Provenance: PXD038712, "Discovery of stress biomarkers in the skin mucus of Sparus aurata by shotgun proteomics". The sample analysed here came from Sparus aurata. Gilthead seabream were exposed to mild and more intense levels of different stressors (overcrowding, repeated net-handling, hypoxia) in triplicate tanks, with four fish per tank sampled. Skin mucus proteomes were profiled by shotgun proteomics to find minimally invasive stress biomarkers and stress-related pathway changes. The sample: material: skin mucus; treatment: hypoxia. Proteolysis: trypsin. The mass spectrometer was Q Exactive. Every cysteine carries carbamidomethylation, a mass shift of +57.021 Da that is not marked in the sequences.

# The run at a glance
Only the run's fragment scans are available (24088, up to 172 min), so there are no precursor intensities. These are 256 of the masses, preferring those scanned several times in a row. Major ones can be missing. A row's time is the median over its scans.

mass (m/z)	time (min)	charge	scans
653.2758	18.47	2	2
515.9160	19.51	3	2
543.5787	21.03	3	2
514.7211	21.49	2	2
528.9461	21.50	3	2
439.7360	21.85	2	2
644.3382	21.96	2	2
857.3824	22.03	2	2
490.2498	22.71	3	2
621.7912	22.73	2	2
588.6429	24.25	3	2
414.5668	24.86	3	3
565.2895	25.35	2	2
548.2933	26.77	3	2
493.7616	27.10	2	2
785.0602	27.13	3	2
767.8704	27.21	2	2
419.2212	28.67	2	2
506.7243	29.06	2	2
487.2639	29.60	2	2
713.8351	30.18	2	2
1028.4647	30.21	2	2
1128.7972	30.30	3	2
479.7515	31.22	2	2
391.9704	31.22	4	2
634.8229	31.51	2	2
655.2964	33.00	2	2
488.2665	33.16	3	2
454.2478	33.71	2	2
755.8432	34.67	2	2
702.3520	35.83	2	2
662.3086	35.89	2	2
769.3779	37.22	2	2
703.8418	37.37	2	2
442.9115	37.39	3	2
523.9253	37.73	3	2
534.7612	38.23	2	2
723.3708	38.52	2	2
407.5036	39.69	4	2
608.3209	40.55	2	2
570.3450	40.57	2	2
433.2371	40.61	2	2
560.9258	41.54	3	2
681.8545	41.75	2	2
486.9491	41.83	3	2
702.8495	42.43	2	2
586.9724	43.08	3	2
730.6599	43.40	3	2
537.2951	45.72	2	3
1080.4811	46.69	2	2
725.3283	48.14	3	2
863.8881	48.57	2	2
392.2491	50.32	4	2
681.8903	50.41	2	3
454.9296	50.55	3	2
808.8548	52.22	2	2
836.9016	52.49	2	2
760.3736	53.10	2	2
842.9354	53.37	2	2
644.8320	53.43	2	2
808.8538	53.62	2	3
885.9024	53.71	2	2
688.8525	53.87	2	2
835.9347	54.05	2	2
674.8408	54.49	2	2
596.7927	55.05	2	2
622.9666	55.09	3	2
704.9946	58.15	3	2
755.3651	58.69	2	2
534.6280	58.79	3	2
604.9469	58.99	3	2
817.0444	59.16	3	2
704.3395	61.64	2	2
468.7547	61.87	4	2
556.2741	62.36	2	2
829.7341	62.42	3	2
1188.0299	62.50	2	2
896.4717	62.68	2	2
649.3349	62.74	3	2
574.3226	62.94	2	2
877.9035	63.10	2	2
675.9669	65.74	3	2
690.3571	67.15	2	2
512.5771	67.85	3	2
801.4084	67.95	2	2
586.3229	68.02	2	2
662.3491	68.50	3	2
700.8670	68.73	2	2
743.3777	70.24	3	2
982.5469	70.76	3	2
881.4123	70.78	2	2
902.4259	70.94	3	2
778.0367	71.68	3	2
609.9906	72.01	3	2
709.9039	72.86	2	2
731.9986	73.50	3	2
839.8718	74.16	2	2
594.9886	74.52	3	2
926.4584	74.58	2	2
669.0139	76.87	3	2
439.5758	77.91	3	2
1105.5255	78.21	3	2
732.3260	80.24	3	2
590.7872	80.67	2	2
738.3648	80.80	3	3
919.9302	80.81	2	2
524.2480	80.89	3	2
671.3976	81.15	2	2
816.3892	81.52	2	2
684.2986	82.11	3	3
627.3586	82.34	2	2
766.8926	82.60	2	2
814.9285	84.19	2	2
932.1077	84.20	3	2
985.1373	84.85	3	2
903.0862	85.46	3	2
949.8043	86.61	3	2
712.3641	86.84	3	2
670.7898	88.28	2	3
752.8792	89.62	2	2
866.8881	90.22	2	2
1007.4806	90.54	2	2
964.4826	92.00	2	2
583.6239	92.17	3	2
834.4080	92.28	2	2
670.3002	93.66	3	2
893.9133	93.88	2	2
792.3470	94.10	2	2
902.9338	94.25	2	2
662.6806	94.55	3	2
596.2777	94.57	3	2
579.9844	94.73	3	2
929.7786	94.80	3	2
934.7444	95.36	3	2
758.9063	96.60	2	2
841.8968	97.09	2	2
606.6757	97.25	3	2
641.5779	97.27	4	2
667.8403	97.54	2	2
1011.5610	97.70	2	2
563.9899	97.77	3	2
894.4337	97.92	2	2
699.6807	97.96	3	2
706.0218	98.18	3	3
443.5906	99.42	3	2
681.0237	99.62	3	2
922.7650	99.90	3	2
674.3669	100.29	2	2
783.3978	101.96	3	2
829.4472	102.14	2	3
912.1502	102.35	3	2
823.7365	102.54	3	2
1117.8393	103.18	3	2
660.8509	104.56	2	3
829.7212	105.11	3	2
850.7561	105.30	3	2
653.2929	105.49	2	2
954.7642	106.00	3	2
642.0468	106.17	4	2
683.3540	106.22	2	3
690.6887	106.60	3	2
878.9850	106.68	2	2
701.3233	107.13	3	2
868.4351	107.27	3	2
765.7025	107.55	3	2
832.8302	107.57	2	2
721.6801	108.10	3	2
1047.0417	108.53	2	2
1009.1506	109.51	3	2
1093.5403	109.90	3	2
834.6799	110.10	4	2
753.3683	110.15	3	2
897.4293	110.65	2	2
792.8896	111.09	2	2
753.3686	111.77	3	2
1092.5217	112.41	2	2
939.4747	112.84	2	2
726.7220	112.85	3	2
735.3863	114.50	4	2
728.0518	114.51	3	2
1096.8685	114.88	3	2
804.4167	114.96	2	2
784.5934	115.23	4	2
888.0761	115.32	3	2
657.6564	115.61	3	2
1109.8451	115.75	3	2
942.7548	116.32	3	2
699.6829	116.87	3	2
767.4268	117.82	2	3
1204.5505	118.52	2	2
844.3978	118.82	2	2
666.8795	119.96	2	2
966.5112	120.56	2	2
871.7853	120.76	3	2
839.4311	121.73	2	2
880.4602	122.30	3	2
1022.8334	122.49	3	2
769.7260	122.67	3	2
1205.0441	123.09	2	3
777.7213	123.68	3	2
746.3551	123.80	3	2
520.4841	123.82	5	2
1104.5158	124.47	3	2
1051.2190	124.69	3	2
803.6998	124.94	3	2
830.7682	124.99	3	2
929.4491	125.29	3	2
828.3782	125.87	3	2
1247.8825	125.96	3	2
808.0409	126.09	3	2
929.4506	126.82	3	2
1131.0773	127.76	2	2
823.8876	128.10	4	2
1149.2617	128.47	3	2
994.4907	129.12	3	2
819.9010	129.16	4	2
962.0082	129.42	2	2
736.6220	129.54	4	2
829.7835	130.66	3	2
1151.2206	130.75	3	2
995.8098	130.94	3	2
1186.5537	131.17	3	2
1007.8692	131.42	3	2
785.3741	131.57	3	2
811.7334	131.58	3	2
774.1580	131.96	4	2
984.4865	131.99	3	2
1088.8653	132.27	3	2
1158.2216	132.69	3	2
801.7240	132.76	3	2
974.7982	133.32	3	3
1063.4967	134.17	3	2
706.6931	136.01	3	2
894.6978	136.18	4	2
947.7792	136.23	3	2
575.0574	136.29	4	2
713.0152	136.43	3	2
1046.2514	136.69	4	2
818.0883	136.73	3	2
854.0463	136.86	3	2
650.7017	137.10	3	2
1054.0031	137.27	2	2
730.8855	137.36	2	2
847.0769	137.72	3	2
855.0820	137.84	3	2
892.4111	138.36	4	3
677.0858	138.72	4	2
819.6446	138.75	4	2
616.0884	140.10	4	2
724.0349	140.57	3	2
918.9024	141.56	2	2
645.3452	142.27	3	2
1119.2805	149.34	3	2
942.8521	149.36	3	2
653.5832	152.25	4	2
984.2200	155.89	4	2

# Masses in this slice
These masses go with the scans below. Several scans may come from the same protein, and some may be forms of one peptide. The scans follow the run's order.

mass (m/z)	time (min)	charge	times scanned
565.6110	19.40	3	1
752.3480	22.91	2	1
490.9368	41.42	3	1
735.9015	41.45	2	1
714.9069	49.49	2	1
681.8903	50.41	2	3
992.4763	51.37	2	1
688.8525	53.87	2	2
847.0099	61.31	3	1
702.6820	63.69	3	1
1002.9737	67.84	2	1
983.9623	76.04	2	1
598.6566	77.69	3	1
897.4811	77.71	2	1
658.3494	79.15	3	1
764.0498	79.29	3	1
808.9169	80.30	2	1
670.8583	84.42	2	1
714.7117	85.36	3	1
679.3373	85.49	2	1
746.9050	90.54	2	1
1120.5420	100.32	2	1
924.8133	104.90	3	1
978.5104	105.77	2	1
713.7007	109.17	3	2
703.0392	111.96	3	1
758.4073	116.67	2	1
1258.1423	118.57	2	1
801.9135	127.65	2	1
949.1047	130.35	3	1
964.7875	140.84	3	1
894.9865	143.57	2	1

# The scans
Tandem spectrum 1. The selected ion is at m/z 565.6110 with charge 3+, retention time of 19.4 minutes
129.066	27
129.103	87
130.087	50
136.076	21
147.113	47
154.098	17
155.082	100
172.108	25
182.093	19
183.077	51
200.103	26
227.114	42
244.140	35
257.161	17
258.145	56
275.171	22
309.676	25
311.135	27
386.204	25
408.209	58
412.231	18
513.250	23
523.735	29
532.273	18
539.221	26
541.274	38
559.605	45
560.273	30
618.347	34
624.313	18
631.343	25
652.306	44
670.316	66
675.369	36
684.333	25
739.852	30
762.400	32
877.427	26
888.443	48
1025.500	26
Ions assigned:
129.103 → y_1-H2O+
130.087 → y_1-NH3+
147.113 → y_1+
172.108 → a_2+
182.093 → b_2-H2O+
183.077 → b_2-NH3+
200.103 → b_2+
257.161 → y_2-H2O+
258.145 → y_2-NH3+
275.171 → y_2+
311.135 → b_3-NH3+
386.204 → y_3-H2O+
513.250 → y_8++
523.735 → b_9-H2O++
532.273 → y_4+
539.221 → b_5-H2O+
559.605 → precursor-H2O+++
631.343 → y_5+
652.306 → b_6-H2O+
670.316 → b_6+
684.333 → y_11++
739.852 → y_12-NH3++
888.443 → y_7+
1025.500 → y_8+
Plausible peptides: {"QAQDNLHEQVQEQK": "90%"}
Likely also present: SRPAEEM[Oxidation]DSGPISSSK, 3+, precursor 565.26. Ions: b_2+ 244.140, y_4+ 408.209, b_4+ 412.231, b_5+ 541.274, y_6+ 618.347, y_7+ 675.369, y_8+ 762.400, y_9+ 877.427

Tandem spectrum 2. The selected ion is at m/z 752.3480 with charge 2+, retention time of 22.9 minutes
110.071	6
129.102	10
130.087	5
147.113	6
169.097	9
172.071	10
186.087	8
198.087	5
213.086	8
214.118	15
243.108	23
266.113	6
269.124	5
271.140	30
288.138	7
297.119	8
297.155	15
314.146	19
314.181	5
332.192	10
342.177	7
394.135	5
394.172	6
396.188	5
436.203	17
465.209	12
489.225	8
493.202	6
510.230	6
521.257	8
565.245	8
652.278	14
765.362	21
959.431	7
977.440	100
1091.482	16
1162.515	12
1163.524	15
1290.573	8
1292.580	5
Ions assigned:
129.102 → y_1-H2O+
130.087 → y_1-NH3+
147.113 → y_1+
172.071 → NG internal
186.087 → AN internal
213.086 → PD internal
214.118 → b_2+
243.108 → NGA internal
271.140 → b_3+
314.146 → NGAA internal
314.181 → a_4+
342.177 → b_4+
396.188 → b_5-NH3+
436.203 → y_4+
489.225 → y_9++
510.230 → b_6-NH3+
565.245 → y_5+
652.278 → y_6+
765.362 → y_7+
959.431 → y_9-H2O+
977.440 → y_9+
1091.482 → y_10+
1162.515 → y_11+
1163.524 → y_11+ 13C
1290.573 → y_13+
Plausible peptides: {"VNGAANPDLSESSDK": "99%"}

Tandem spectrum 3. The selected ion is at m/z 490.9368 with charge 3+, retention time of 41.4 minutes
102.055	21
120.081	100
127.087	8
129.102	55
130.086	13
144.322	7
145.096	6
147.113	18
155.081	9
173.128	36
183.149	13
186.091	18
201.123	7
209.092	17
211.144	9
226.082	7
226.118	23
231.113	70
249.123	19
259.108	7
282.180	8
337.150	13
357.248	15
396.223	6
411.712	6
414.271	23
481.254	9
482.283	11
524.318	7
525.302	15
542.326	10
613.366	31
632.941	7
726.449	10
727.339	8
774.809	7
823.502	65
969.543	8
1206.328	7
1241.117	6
Ions assigned:
102.055 → a_1+
120.081 → immonium F
127.087 → GP-CO internal
129.102 → y_1-H2O+
130.086 → y_1-NH3+
147.113 → y_1+
155.081 → GP internal
183.149 → PL-CO internal
211.144 → PL internal
249.123 → a_2+
259.108 → b_2-H2O+
282.180 → PLA internal
357.248 → y_3+
396.223 → QGPL internal
414.271 → y_4+
525.302 → y_5-NH3+
542.326 → y_5+
613.366 → y_6+
726.449 → y_7+
727.339 → b_6-H2O+
823.502 → y_8+
Plausible peptides: {"EFENKPLAQGPLK": "99%"}

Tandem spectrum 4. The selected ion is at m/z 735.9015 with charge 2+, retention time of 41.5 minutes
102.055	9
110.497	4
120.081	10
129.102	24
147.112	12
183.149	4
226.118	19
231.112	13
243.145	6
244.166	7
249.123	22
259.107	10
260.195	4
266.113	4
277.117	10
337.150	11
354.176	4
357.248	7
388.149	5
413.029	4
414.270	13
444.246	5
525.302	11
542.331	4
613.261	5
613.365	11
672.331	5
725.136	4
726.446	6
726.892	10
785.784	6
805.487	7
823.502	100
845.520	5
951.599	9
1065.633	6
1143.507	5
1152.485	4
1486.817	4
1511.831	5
Same neutral mass as scan 3, in a different charge state and at about the same time. Recurring here: scan 3's y_1+, y_3+, y_4+, y_5+, y_6+, y_7+ and y_8+.
Ions assigned:
102.055 → a_1+
120.081 → immonium F
129.102 → y_1-H2O+
147.112 → y_1+
243.145 → NK internal
249.123 → a_2+
259.107 → b_2-H2O+
260.195 → y_2+
277.117 → b_2+
354.176 → AQGP internal
357.248 → y_3+
388.149 → b_3-H2O+
414.270 → y_4+
525.302 → y_5-NH3+
542.331 → y_5+
613.365 → y_6+
726.446 → y_7+
726.892 → precursor-H2O++
823.502 → y_8+
951.599 → y_9+
1065.633 → y_10+
Plausible peptides: {"EFENKPLAQGPLK": "99%"}

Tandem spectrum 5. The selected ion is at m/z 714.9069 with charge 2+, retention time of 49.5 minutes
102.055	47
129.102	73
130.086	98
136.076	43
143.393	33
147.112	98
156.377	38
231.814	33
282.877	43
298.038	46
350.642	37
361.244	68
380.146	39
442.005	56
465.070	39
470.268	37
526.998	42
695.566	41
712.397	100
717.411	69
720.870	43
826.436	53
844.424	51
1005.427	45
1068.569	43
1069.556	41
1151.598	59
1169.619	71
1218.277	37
Ions assigned:
102.055 → immonium E
129.102 → y_1-H2O+
130.086 → y_1-NH3+
147.112 → y_1+
361.244 → y_3+
470.268 → b_9++
712.397 → b_6+
717.411 → y_7+
826.436 → b_8+
1068.569 → b_10+
1151.598 → b_11-H2O+
1169.619 → b_11+
Plausible peptides: {"VVREIDGGLETIK": "99%"}

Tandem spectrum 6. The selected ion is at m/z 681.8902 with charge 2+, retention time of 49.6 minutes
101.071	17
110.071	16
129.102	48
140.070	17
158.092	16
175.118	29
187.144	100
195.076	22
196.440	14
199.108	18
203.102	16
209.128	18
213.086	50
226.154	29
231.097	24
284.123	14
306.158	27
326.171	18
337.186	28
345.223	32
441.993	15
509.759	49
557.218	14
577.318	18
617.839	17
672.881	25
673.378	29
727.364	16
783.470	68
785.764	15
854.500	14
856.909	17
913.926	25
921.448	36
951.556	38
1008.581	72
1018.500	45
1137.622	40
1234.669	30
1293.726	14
Ions assigned:
158.092 → y_1-NH3+
175.118 → y_1+
209.128 → b_2-NH3+
226.154 → b_2+
284.123 → PEG internal
337.186 → b_3-H2O+
345.223 → y_3+
617.839 → y_12++
672.881 → precursor-H2O++
673.378 → precursor-NH3++
783.470 → y_7+
854.500 → y_8+
951.556 → y_9+
1008.581 → y_10+
1137.622 → y_11+
1234.669 → y_12+
Plausible peptides: {"KPEGPAPIIDAVR": "99%"}

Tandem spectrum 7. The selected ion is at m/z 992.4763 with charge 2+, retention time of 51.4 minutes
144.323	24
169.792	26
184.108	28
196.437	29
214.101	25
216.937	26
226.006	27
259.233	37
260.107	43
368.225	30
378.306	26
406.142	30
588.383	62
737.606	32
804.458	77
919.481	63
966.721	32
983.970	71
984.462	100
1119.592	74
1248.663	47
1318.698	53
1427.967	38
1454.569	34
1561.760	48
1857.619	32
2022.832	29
Ions assigned:
260.107 → b_2+
406.142 → b_3-NH3+
588.383 → y_5+
804.458 → y_7+
919.481 → y_8+
983.970 → precursor-NH3++
1119.592 → y_10+
1318.698 → y_12+
Plausible peptides: {"QMYDQAQTVDTDALRTK": "90%"}

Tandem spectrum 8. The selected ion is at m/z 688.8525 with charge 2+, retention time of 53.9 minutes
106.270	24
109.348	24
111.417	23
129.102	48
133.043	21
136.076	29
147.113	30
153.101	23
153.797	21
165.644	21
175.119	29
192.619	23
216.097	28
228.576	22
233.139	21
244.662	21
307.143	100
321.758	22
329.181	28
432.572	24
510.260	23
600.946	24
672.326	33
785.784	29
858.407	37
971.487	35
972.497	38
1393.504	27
Ions assigned:
129.102 → y_1-H2O+
133.043 → immonium C(cam)
147.113 → y_1+
307.143 → y_2+
672.326 → b_6+
858.407 → b_7+
971.487 → b_8+
972.497 → b_8+ 13C
Plausible peptides: {"RVTGEEWLVCK": "99%"}

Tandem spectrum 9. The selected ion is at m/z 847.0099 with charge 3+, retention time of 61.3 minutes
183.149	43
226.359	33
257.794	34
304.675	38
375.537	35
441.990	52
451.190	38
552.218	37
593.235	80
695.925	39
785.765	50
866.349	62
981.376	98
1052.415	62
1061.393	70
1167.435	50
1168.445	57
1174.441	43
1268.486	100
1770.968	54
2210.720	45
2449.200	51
Ions assigned:
451.190 → b_8++
593.235 → y_4+
866.349 → y_6+
981.376 → y_7+
1052.415 → y_8+
1061.393 → b_9+
1167.435 → y_9+
1168.445 → y_9+ 13C
1268.486 → y_10+
Plausible peptides: {"CLSTHACACPLTDADCIECER": "90%"}

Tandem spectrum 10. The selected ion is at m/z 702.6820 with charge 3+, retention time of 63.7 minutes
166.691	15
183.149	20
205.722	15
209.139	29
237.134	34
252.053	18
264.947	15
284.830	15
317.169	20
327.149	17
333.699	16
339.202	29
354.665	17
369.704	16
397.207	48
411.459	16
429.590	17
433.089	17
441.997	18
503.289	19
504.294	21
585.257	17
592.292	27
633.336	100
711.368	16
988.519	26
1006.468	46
Ions assigned:
209.139 → a_2+
237.134 → b_2+
317.169 → b_6++
339.202 → PLQ internal
397.207 → PAVE internal
504.294 → b_5+
592.292 → y_6+
633.336 → b_6+
1006.468 → y_10+
Plausible peptides: {"HVPAVEPLQEGEEVTDTAGK": "90%"}

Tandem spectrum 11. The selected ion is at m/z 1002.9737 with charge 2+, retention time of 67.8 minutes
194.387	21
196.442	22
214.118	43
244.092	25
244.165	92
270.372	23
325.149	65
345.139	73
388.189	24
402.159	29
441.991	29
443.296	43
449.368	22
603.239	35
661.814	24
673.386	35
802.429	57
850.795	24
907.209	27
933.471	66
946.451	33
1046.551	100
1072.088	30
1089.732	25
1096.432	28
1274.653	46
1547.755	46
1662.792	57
Ions assigned:
244.092 → QD internal
244.165 → y_2+
325.149 → b_3-H2O+
345.139 → TQD internal
402.159 → TQDG internal
443.296 → y_4+
673.386 → y_6+
802.429 → y_7+
933.471 → y_8+
946.451 → y_17++
1046.551 → y_9+
1274.653 → y_11+
1547.755 → y_14+
1662.792 → y_15+
Plausible peptides: {"[Acetyl]-ATQDGSEEVIMETEAKPK": "99%"}

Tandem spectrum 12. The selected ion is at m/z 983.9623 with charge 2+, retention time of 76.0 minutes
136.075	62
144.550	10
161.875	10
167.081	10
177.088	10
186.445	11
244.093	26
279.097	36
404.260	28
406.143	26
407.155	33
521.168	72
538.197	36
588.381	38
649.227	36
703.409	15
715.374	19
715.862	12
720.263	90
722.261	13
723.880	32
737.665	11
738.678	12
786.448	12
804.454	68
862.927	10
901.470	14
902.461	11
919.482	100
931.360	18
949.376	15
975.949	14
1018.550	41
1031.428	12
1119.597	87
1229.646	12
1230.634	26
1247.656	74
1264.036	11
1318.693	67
Compared with scan 7, this peptide measures about 17.03 Da lighter. Shared peaks include scan 7's y_5+, y_7+, y_8+, y_10+ and y_12+.
Ions assigned:
136.075 → immonium Y
244.093 → DQ internal
279.097 → YD internal
404.260 → y_3+
406.143 → b_3+
407.155 → YDQ internal
521.168 → b_4+
538.197 → MYDQ internal
588.381 → y_5+
649.227 → b_5+
703.409 → y_6+
720.263 → b_6+
723.880 → y_13++
786.448 → y_7-H2O+
804.454 → y_7+
862.927 → y_15++
901.470 → y_8-H2O+
902.461 → y_8-NH3+
919.482 → y_8+
931.360 → b_8-H2O+
949.376 → b_8+
1018.550 → y_9+
1119.597 → y_10+
1229.646 → y_11-H2O+
1230.634 → y_11-NH3+
1247.656 → y_11+
1318.693 → y_12+
Plausible peptides: {"[Gln->pyro-Glu]-QMYDQAQTVDTDALRTK": "99%"}

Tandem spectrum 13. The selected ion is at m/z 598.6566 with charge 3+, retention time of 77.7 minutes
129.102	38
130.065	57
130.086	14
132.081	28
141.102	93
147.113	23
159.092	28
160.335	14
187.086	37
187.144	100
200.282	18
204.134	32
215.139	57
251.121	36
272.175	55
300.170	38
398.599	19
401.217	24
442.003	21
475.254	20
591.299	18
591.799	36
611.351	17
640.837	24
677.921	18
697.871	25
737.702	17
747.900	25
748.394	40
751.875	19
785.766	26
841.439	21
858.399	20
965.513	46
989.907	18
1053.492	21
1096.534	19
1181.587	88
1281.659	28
Ions assigned:
129.102 → y_1-H2O+
130.086 → y_1-NH3+
147.113 → y_1+
159.092 → immonium W
204.134 → y_2+
272.175 → a_2+
300.170 → b_2+
401.217 → b_3+
591.299 → y_10++
640.837 → y_11++
747.900 → y_13++
965.513 → y_8+
1181.587 → y_10+
Plausible peptides: {"LWTLVSEQTRVNYGK": "99%"}

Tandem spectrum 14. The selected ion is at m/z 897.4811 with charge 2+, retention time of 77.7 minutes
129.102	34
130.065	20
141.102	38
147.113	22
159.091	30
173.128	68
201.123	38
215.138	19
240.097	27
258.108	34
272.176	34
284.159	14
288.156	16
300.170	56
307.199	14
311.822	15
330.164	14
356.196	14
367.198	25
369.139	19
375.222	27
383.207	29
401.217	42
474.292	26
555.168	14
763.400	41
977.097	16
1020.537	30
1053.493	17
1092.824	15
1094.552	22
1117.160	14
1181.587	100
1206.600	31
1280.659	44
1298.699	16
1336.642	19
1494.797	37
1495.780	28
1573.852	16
The same neutral mass as scan 13, in a different charge state and at about the same time. Shared peaks include scan 13's b_2+, b_3+, y_1+ and y_10+.
Ions assigned:
129.102 → y_1-H2O+
147.113 → y_1+
159.091 → immonium W
272.176 → a_2+
300.170 → b_2+
367.198 → y_3+
383.207 → b_3-H2O+
401.217 → b_3+
1094.552 → y_9+
1181.587 → y_10+
1280.659 → y_11+
1494.797 → y_13+
Plausible peptides: {"LWTLVSEQTRVNYGK": "99%"}
Likely also present: SIEQEGEGTVSAMVVEK, 2+, precursor 896.94. Ions: b_2+ 201.123, b_3+ 330.164, y_3+ 375.222, y_4+ 474.292, y_7+ 763.400, y_10+ 1020.537, y_12+ 1206.600

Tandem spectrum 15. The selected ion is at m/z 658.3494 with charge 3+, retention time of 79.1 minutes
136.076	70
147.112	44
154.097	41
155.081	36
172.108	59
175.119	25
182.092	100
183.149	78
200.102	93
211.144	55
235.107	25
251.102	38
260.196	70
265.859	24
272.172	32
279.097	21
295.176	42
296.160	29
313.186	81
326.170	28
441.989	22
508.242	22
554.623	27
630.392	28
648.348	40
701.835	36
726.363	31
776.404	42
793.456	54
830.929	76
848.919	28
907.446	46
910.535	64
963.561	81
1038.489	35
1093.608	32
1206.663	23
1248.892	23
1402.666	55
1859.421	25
Ions assigned:
136.076 → immonium Y
147.112 → y_1+
172.108 → a_2+
182.092 → b_2-H2O+
183.149 → IP-CO internal
200.102 → b_2+
211.144 → IP internal
260.196 → y_2+
295.176 → b_3-H2O+
296.160 → b_3-NH3+
313.186 → b_3+
326.170 → PLD internal
630.392 → y_5+
793.456 → y_6+
830.929 → y_14++
963.561 → y_8+
Plausible peptides: {"QAIPLDENEGIYVRDIK": "99%"}

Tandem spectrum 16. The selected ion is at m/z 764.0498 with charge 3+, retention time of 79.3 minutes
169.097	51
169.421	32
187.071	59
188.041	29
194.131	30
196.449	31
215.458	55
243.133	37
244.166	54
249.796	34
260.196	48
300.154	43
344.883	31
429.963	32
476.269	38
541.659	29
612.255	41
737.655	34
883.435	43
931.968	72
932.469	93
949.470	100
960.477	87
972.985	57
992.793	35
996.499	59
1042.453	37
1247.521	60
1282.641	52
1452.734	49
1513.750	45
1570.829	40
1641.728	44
Ions assigned:
187.071 → b_2+
260.196 → y_2+
300.154 → b_3+
883.435 → y_15++
931.968 → y_16++
932.469 → y_16++ 13C
960.477 → y_17++
1452.734 → y_12+
Plausible peptides: {"GEIAGPPDTPYEGGRYQLEIK": "90%"}

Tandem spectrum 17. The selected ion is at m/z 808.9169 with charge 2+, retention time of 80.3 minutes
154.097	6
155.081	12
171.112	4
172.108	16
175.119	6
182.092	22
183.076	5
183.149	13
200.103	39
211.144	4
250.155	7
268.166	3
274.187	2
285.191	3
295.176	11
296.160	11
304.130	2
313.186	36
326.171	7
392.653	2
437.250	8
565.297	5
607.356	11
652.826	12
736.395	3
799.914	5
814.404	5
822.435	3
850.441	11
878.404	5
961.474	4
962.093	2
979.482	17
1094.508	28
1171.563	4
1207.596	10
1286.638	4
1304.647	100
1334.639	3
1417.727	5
Compared with scan 15, the neutral mass is about 356.21 Da lighter. The peaks in common include that scan's b_2+ and b_3+. Shifted by that mass, divided by the ion's charge: that scan's y_5+ to 274.187 (y_2+ here), y_6+ to 437.250 (y_3+ here), y_8+ to 607.356 (y_5+ here), y_14++ to 652.826 (y_11++ here).
Ions assigned:
171.112 → GI internal
172.108 → a_2+
175.119 → y_1+
182.092 → b_2-H2O+
183.076 → b_2-NH3+
183.149 → IP-CO internal
200.103 → b_2+
211.144 → IP internal
274.187 → y_2+
285.191 → a_3+
295.176 → b_3-H2O+
296.160 → b_3-NH3+
313.186 → b_3+
326.171 → PLD internal
437.250 → y_3+
607.356 → y_5+
652.826 → y_11++
736.395 → y_6+
799.914 → precursor-H2O++
850.441 → y_7+
961.474 → y_8-H2O+
979.482 → y_8+
1094.508 → y_9+
1207.596 → y_10+
1286.638 → y_11-H2O+
1304.647 → y_11+
1417.727 → y_12+
Plausible peptides: {"QAIPLDENEGIYVR": "99%"}

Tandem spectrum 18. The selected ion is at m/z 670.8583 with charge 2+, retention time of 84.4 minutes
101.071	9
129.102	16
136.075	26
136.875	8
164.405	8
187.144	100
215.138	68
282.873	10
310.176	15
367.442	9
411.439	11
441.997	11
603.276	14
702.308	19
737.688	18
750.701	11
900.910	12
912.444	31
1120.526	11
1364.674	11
Ions assigned:
129.102 → y_1-H2O+
136.075 → immonium Y
187.144 → a_2+
215.138 → b_2+
310.176 → y_2+
603.276 → PIYND internal
702.308 → y_5+
912.444 → y_7+
Plausible peptides: {"TLLTPIYNDYK": "90%"}

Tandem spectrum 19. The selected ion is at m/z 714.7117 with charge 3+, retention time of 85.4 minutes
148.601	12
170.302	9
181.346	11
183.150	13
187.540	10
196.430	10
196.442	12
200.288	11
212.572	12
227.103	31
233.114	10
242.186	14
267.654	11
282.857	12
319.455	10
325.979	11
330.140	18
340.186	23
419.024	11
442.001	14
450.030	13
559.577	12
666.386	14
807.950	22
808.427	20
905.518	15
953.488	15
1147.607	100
Ions assigned:
330.140 → b_3+
340.186 → PEL internal
666.386 → PTPELK internal
807.950 → y_14++
808.427 → y_7+
1147.607 → y_10+
Plausible peptides: {"NSQPTPELKPIESSFLAQR": "60%"}

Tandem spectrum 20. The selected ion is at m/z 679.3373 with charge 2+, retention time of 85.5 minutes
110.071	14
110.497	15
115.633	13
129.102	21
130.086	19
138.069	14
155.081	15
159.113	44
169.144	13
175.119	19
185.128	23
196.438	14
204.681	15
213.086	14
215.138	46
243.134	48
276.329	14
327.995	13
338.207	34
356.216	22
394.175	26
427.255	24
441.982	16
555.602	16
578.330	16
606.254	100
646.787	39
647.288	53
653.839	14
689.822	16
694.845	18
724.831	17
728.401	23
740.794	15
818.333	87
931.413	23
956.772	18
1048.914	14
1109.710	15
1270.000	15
Ions assigned:
129.102 → y_1-H2O+
130.086 → y_1-NH3+
185.128 → LA internal
213.086 → PD internal
215.138 → a_2+
243.134 → b_2+
338.207 → b_3-H2O+
356.216 → b_3+
394.175 → y_3+
427.255 → b_4+
606.254 → y_5+
818.333 → y_7+
931.413 → y_8+
Plausible peptides: {"ELLALPDPDCSK": "99%"}

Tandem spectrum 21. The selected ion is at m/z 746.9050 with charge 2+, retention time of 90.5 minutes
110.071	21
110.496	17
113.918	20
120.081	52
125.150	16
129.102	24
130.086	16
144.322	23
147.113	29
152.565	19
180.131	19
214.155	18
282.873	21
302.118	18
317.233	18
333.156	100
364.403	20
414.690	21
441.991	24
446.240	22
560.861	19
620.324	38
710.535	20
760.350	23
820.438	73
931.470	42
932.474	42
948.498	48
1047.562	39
Ions assigned:
120.081 → immonium F
129.102 → y_1-H2O+
130.086 → y_1-NH3+
147.113 → y_1+
333.156 → b_3+
446.240 → b_4+
620.324 → y_6+
820.438 → y_8+
931.470 → y_9-NH3+
932.474 → y_9-NH3+ 13C
948.498 → y_9+
1047.562 → y_10+
Plausible peptides: {"FGQLVQSLGSDTLK": "90%"}

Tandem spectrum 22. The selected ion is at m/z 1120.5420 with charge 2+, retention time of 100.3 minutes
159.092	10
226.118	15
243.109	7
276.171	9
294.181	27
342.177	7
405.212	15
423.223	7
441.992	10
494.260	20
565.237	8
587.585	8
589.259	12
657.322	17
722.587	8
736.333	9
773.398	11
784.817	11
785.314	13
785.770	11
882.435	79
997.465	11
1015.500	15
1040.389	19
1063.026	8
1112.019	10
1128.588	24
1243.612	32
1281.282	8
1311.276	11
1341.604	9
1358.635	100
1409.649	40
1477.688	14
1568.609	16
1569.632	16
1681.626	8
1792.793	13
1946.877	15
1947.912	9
Ions assigned:
226.118 → PQ internal
243.109 → NQ internal
276.171 → y_2-H2O+
294.181 → y_2+
342.177 → VNQ internal
405.212 → y_3-H2O+
423.223 → y_3+
494.260 → y_4+
589.259 → PQYAE internal
657.322 → y_5+
736.333 → PQYAEF internal
773.398 → b_7+
882.435 → y_7+
997.465 → y_8+
1015.500 → b_9+
1063.026 → y_18++
1112.019 → precursor-NH3++
1128.588 → b_10+
1243.612 → b_11+
1341.604 → b_12-NH3+
1358.635 → b_12+
1946.877 → b_17+
Plausible peptides: {"DMSLRAVNQLDDPQYAEFK": "90%"}

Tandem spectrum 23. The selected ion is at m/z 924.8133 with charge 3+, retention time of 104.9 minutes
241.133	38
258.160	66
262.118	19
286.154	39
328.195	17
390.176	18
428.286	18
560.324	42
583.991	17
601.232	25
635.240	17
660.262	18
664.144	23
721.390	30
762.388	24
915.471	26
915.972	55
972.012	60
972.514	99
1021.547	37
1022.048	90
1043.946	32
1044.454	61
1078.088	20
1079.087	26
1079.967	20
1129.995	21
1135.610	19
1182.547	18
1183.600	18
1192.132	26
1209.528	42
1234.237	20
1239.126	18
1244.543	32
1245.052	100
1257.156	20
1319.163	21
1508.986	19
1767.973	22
Ions assigned:
262.118 → b_2+
390.176 → b_3+
560.324 → y_4+
601.232 → b_5-NH3+
721.390 → y_12++
915.471 → y_16++
915.972 → y_16++ 13C
972.012 → y_17++
972.514 → y_17++ 13C
1021.547 → y_18++
1078.088 → y_19++
1183.600 → y_10-NH3+
1192.132 → y_21++
Plausible peptides: {"FNQNNLVISSVDIQSVEPIDQRTR": "90%"}

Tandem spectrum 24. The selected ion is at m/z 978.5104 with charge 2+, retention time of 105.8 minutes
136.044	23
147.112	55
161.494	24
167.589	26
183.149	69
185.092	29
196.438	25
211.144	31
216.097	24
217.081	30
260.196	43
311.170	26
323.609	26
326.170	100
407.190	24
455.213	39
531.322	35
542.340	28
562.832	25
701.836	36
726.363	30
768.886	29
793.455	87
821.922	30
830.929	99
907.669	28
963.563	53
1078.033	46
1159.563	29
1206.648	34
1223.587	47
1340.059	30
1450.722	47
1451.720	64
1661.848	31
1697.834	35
Relative to scan 15, this peptide measures about 17.02 Da lighter. Shared peaks include scan 15's y_1+, y_2+, y_6+, y_8+ and y_14++.
Ions assigned:
147.112 → y_1+
260.196 → y_2+
326.170 → PLD internal
455.213 → PLDE internal
531.322 → y_4+
793.455 → y_6+
821.922 → y_14-H2O++
830.929 → y_14++
963.563 → y_8+
1206.648 → y_10+
1450.722 → y_12+
1451.720 → y_12+ 13C
Plausible peptides: {"[Gln->pyro-Glu]-QAIPLDENEGIYVRDIK": "99%"}

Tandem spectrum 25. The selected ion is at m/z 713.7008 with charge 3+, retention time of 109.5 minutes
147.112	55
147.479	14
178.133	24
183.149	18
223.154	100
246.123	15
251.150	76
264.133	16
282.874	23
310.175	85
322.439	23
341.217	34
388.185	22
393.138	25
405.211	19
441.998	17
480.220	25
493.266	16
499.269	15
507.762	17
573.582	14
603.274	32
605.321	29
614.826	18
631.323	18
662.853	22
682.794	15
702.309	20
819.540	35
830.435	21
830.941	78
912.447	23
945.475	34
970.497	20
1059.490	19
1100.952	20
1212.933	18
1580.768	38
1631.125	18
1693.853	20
Against scan 18, the neutral mass is about 798.38 Da heavier. Shared peaks include that scan's y_2+, y_5+ and y_7+.
Ions assigned:
147.112 → y_1+
223.154 → a_2+
251.150 → b_2+
310.175 → y_2+
393.138 → NDY internal
480.220 → b_4+
603.274 → PIYND internal
605.321 → b_10-H2O++
662.853 → b_11++
702.309 → y_5+
830.435 → y_13++
912.447 → y_7+
Plausible peptides: {"HLNDYRTLLTPIYNDYK": "90%"}

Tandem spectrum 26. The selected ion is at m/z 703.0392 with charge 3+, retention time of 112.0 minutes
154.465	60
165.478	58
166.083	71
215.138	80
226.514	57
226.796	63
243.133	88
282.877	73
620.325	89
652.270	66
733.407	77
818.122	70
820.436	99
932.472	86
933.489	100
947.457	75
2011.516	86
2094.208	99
Relative to scan 21, the neutral mass is about 614.30 Da heavier. Shared peaks include that scan's y_6+ and y_8+. Shifted by that mass: scan 21's b_3+ to 947.457 (b_8+ here).
Ions assigned:
215.138 → a_2+
243.133 → b_2+
620.325 → y_6+
733.407 → y_7+
820.436 → y_8+
947.457 → b_8+
Plausible peptides: {"IESERFGQLVQSLGSDTLK": "90%"}

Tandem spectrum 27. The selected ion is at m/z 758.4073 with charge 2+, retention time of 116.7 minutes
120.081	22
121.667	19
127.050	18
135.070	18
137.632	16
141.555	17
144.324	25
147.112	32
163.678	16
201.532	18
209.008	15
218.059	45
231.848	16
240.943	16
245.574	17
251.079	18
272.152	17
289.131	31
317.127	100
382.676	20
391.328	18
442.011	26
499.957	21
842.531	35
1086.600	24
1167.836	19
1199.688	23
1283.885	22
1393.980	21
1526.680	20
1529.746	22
Ions assigned:
147.112 → y_1+
218.059 → b_2+
289.131 → a_3+
317.127 → b_3+
842.531 → y_8+
1086.600 → y_10+
1199.688 → y_11+
Plausible peptides: {"CGVLDEPSIATILK": "90%"}

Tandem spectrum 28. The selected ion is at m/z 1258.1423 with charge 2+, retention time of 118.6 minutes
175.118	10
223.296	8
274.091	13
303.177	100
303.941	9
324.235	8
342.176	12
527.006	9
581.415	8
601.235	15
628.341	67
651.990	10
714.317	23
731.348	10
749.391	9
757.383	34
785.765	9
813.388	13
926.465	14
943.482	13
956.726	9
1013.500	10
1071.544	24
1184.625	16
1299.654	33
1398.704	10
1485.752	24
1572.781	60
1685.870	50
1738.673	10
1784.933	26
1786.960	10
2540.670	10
Ions assigned:
175.118 → y_1+
303.177 → y_2+
342.176 → NNL internal
601.235 → b_5-NH3+
628.341 → y_5+
714.317 → b_6-NH3+
731.348 → b_6+
757.383 → y_6+
813.388 → b_7-NH3+
926.465 → b_8-NH3+
1013.500 → b_9-NH3+
1071.544 → y_9+
1184.625 → y_10+
1299.654 → y_11+
1485.752 → y_13+
1685.870 → y_15+
1784.933 → y_16+
Plausible peptides: {"FNQNNLVISSVDIQSVEPIDQR": "99%"}

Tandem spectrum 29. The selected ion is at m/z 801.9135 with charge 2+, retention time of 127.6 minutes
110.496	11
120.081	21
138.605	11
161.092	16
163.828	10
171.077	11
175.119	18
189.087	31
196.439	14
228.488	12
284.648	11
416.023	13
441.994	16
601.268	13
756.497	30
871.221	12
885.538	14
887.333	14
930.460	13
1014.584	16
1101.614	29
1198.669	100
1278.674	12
Ions assigned:
161.092 → a_2+
171.077 → b_2-H2O+
175.119 → y_1+
189.087 → b_2+
756.497 → y_6+
885.538 → y_7+
1014.584 → y_8+
1101.614 → y_9+
1198.669 → y_10+
Plausible peptides: {"TSTDPSEEIEILLR": "99%"}

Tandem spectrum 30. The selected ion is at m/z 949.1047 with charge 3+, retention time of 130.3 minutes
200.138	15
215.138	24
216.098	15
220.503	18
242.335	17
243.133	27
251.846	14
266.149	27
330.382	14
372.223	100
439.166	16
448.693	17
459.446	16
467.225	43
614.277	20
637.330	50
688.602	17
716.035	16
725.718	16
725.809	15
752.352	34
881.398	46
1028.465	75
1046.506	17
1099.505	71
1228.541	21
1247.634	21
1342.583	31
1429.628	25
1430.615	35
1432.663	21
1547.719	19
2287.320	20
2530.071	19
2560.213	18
Ions assigned:
215.138 → a_2+
243.133 → b_2+
467.225 → y_3+
614.277 → PSVSNE internal
637.330 → y_5+
752.352 → y_6+
881.398 → y_7+
1028.465 → y_8+
1046.506 → b_9+
1099.505 → y_9+
1228.541 → y_10+
1342.583 → y_11+
1429.628 → y_12+
Plausible peptides: {"ELLCTQMGLSPSVSNEAFEDAVYER": "90%"}

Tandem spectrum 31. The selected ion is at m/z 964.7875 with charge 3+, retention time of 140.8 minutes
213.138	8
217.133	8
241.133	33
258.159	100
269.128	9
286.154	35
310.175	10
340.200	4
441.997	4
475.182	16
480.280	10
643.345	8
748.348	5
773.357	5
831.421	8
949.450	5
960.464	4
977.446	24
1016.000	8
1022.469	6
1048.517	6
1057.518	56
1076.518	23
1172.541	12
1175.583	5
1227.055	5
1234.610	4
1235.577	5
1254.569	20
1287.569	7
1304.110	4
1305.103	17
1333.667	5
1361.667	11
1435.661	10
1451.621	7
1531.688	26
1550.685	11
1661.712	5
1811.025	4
Ions assigned:
258.159 → a_2+
286.154 → b_2+
310.175 → y_2+
475.182 → PFDD internal
480.280 → y_4+
643.345 → y_5+
831.421 → y_7+
960.464 → y_8+
1022.469 → b_17-H2O++
1057.518 → y_9+
1172.541 → y_10+
1254.569 → y_21++
1287.569 → y_11+
1304.110 → y_22++
1333.667 → a_11+
1361.667 → b_11+
1531.688 → y_13+
Plausible peptides: {"WVVGFCDERLVPFDDPESTYGLYK": "99%"}

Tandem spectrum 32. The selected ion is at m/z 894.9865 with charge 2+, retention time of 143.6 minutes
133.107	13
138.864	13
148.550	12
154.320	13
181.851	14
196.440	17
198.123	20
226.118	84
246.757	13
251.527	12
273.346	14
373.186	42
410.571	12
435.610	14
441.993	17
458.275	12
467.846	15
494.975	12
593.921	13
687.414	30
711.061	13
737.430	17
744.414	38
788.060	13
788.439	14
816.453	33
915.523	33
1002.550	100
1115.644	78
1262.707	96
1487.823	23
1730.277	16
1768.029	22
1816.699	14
Ions assigned:
198.123 → PQ-CO internal
226.118 → PQ internal
373.186 → PQF internal
687.414 → y_6+
744.414 → y_13++
816.453 → y_7+
915.523 → y_8+
1002.550 → y_9+
1115.644 → y_10+
1262.707 → y_11+
1487.823 → y_13+
Plausible peptides: {"LGMPQFLSVEAQSLLR": "90%"}

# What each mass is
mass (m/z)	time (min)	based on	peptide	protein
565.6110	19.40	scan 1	QAQDNLHEQVQEQK	EEA1
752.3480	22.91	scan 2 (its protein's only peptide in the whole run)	VNGAANPDLSESSDK	RAB27A (rests on one peptide)
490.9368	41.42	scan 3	EFENKPLAQGPLK	5'-nucleotidase, cytosolic IB b (A0A671Y2P5)
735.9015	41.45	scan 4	EFENKPLAQGPLK	5'-nucleotidase, cytosolic IB b (A0A671Y2P5)
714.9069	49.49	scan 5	VVREIDGGLETIK	ETFB
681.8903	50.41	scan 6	KPEGPAPIIDAVR	RPL27A
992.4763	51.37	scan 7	QMYDQAQTVDTDALRTK	apoa1
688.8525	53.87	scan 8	RVTGEEWLVCK	MVP
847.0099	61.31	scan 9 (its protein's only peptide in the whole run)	CLSTHACACPLTDADCIECER	ZNF330 (rests on one peptide)
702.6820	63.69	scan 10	HVPAVEPLQEGEEVTDTAGK	vrk3
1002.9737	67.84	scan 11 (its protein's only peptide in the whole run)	[Acetyl]-ATQDGSEEVIMETEAKPK	UBFD1 (rests on one peptide)
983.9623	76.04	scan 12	[Gln->pyro-Glu]-QMYDQAQTVDTDALRTK	apoa1
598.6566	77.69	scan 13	LWTLVSEQTRVNYGK	RPL27A
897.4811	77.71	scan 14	LWTLVSEQTRVNYGK	RPL27A
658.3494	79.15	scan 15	QAIPLDENEGIYVRDIK	MVP
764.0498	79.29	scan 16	GEIAGPPDTPYEGGRYQLEIK	UBE2K
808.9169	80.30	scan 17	QAIPLDENEGIYVR	MVP
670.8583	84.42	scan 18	TLLTPIYNDYK	apoa1
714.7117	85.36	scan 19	NSQPTPELKPIESSFLAQR (uncertain)	RPS6KA1, if the peptide is right
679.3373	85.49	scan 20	ELLALPDPDCSK	PGLS
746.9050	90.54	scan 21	FGQLVQSLGSDTLK	MVP
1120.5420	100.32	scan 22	DMSLRAVNQLDDPQYAEFK	apoa1
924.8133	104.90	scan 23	FNQNNLVISSVDIQSVEPIDQRTR	MVP
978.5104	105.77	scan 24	[Gln->pyro-Glu]-QAIPLDENEGIYVRDIK	MVP
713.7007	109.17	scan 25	HLNDYRTLLTPIYNDYK	apoa1
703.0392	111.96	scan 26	IESERFGQLVQSLGSDTLK	MVP
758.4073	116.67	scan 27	CGVLDEPSIATILK	oxsr1
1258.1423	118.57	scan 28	FNQNNLVISSVDIQSVEPIDQR	MVP
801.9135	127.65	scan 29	TSTDPSEEIEILLR	RPS6KA1
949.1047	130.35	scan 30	ELLCTQMGLSPSVSNEAFEDAVYER	AASS
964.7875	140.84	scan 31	WVVGFCDERLVPFDDPESTYGLYK	PGLS
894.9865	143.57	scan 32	LGMPQFLSVEAQSLLR	RPS6KA1

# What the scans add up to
- Scans 6, 13 and 14: 2 peptides of Large ribosomal subunit protein uL15 (RPL27A, A0A671YIZ3). These scans cover residues 78-105 of its 148 residues.
- Scans 7, 12, 18, 22 and 25: 4 peptides of Apolipoprotein A-I (apoa1, O42175). These scans cover residues 45-63, 131-147 and 218-234 of its 260 residues.
- Scans 8, 15, 17, 21, 23, 24, 26 and 28: 7 peptides of Major vault protein (MVP, A0A671WGR6). These scans cover residues 203-213, 412-428, 649-672 and 811-829 of its 882 residues.
- Scans 20 and 31: 2 peptides of 6-phosphogluconolactonase (PGLS, A0A671XR35). These scans cover residues 53-88 of its 253 residues.
- Scans 29 and 32: 2 peptides of Ribosomal protein S6 kinase (RPS6KA1, A0A671VA79). These scans cover residues 307-322 and 480-493 of its 763 residues. Scan 19 may belong here too.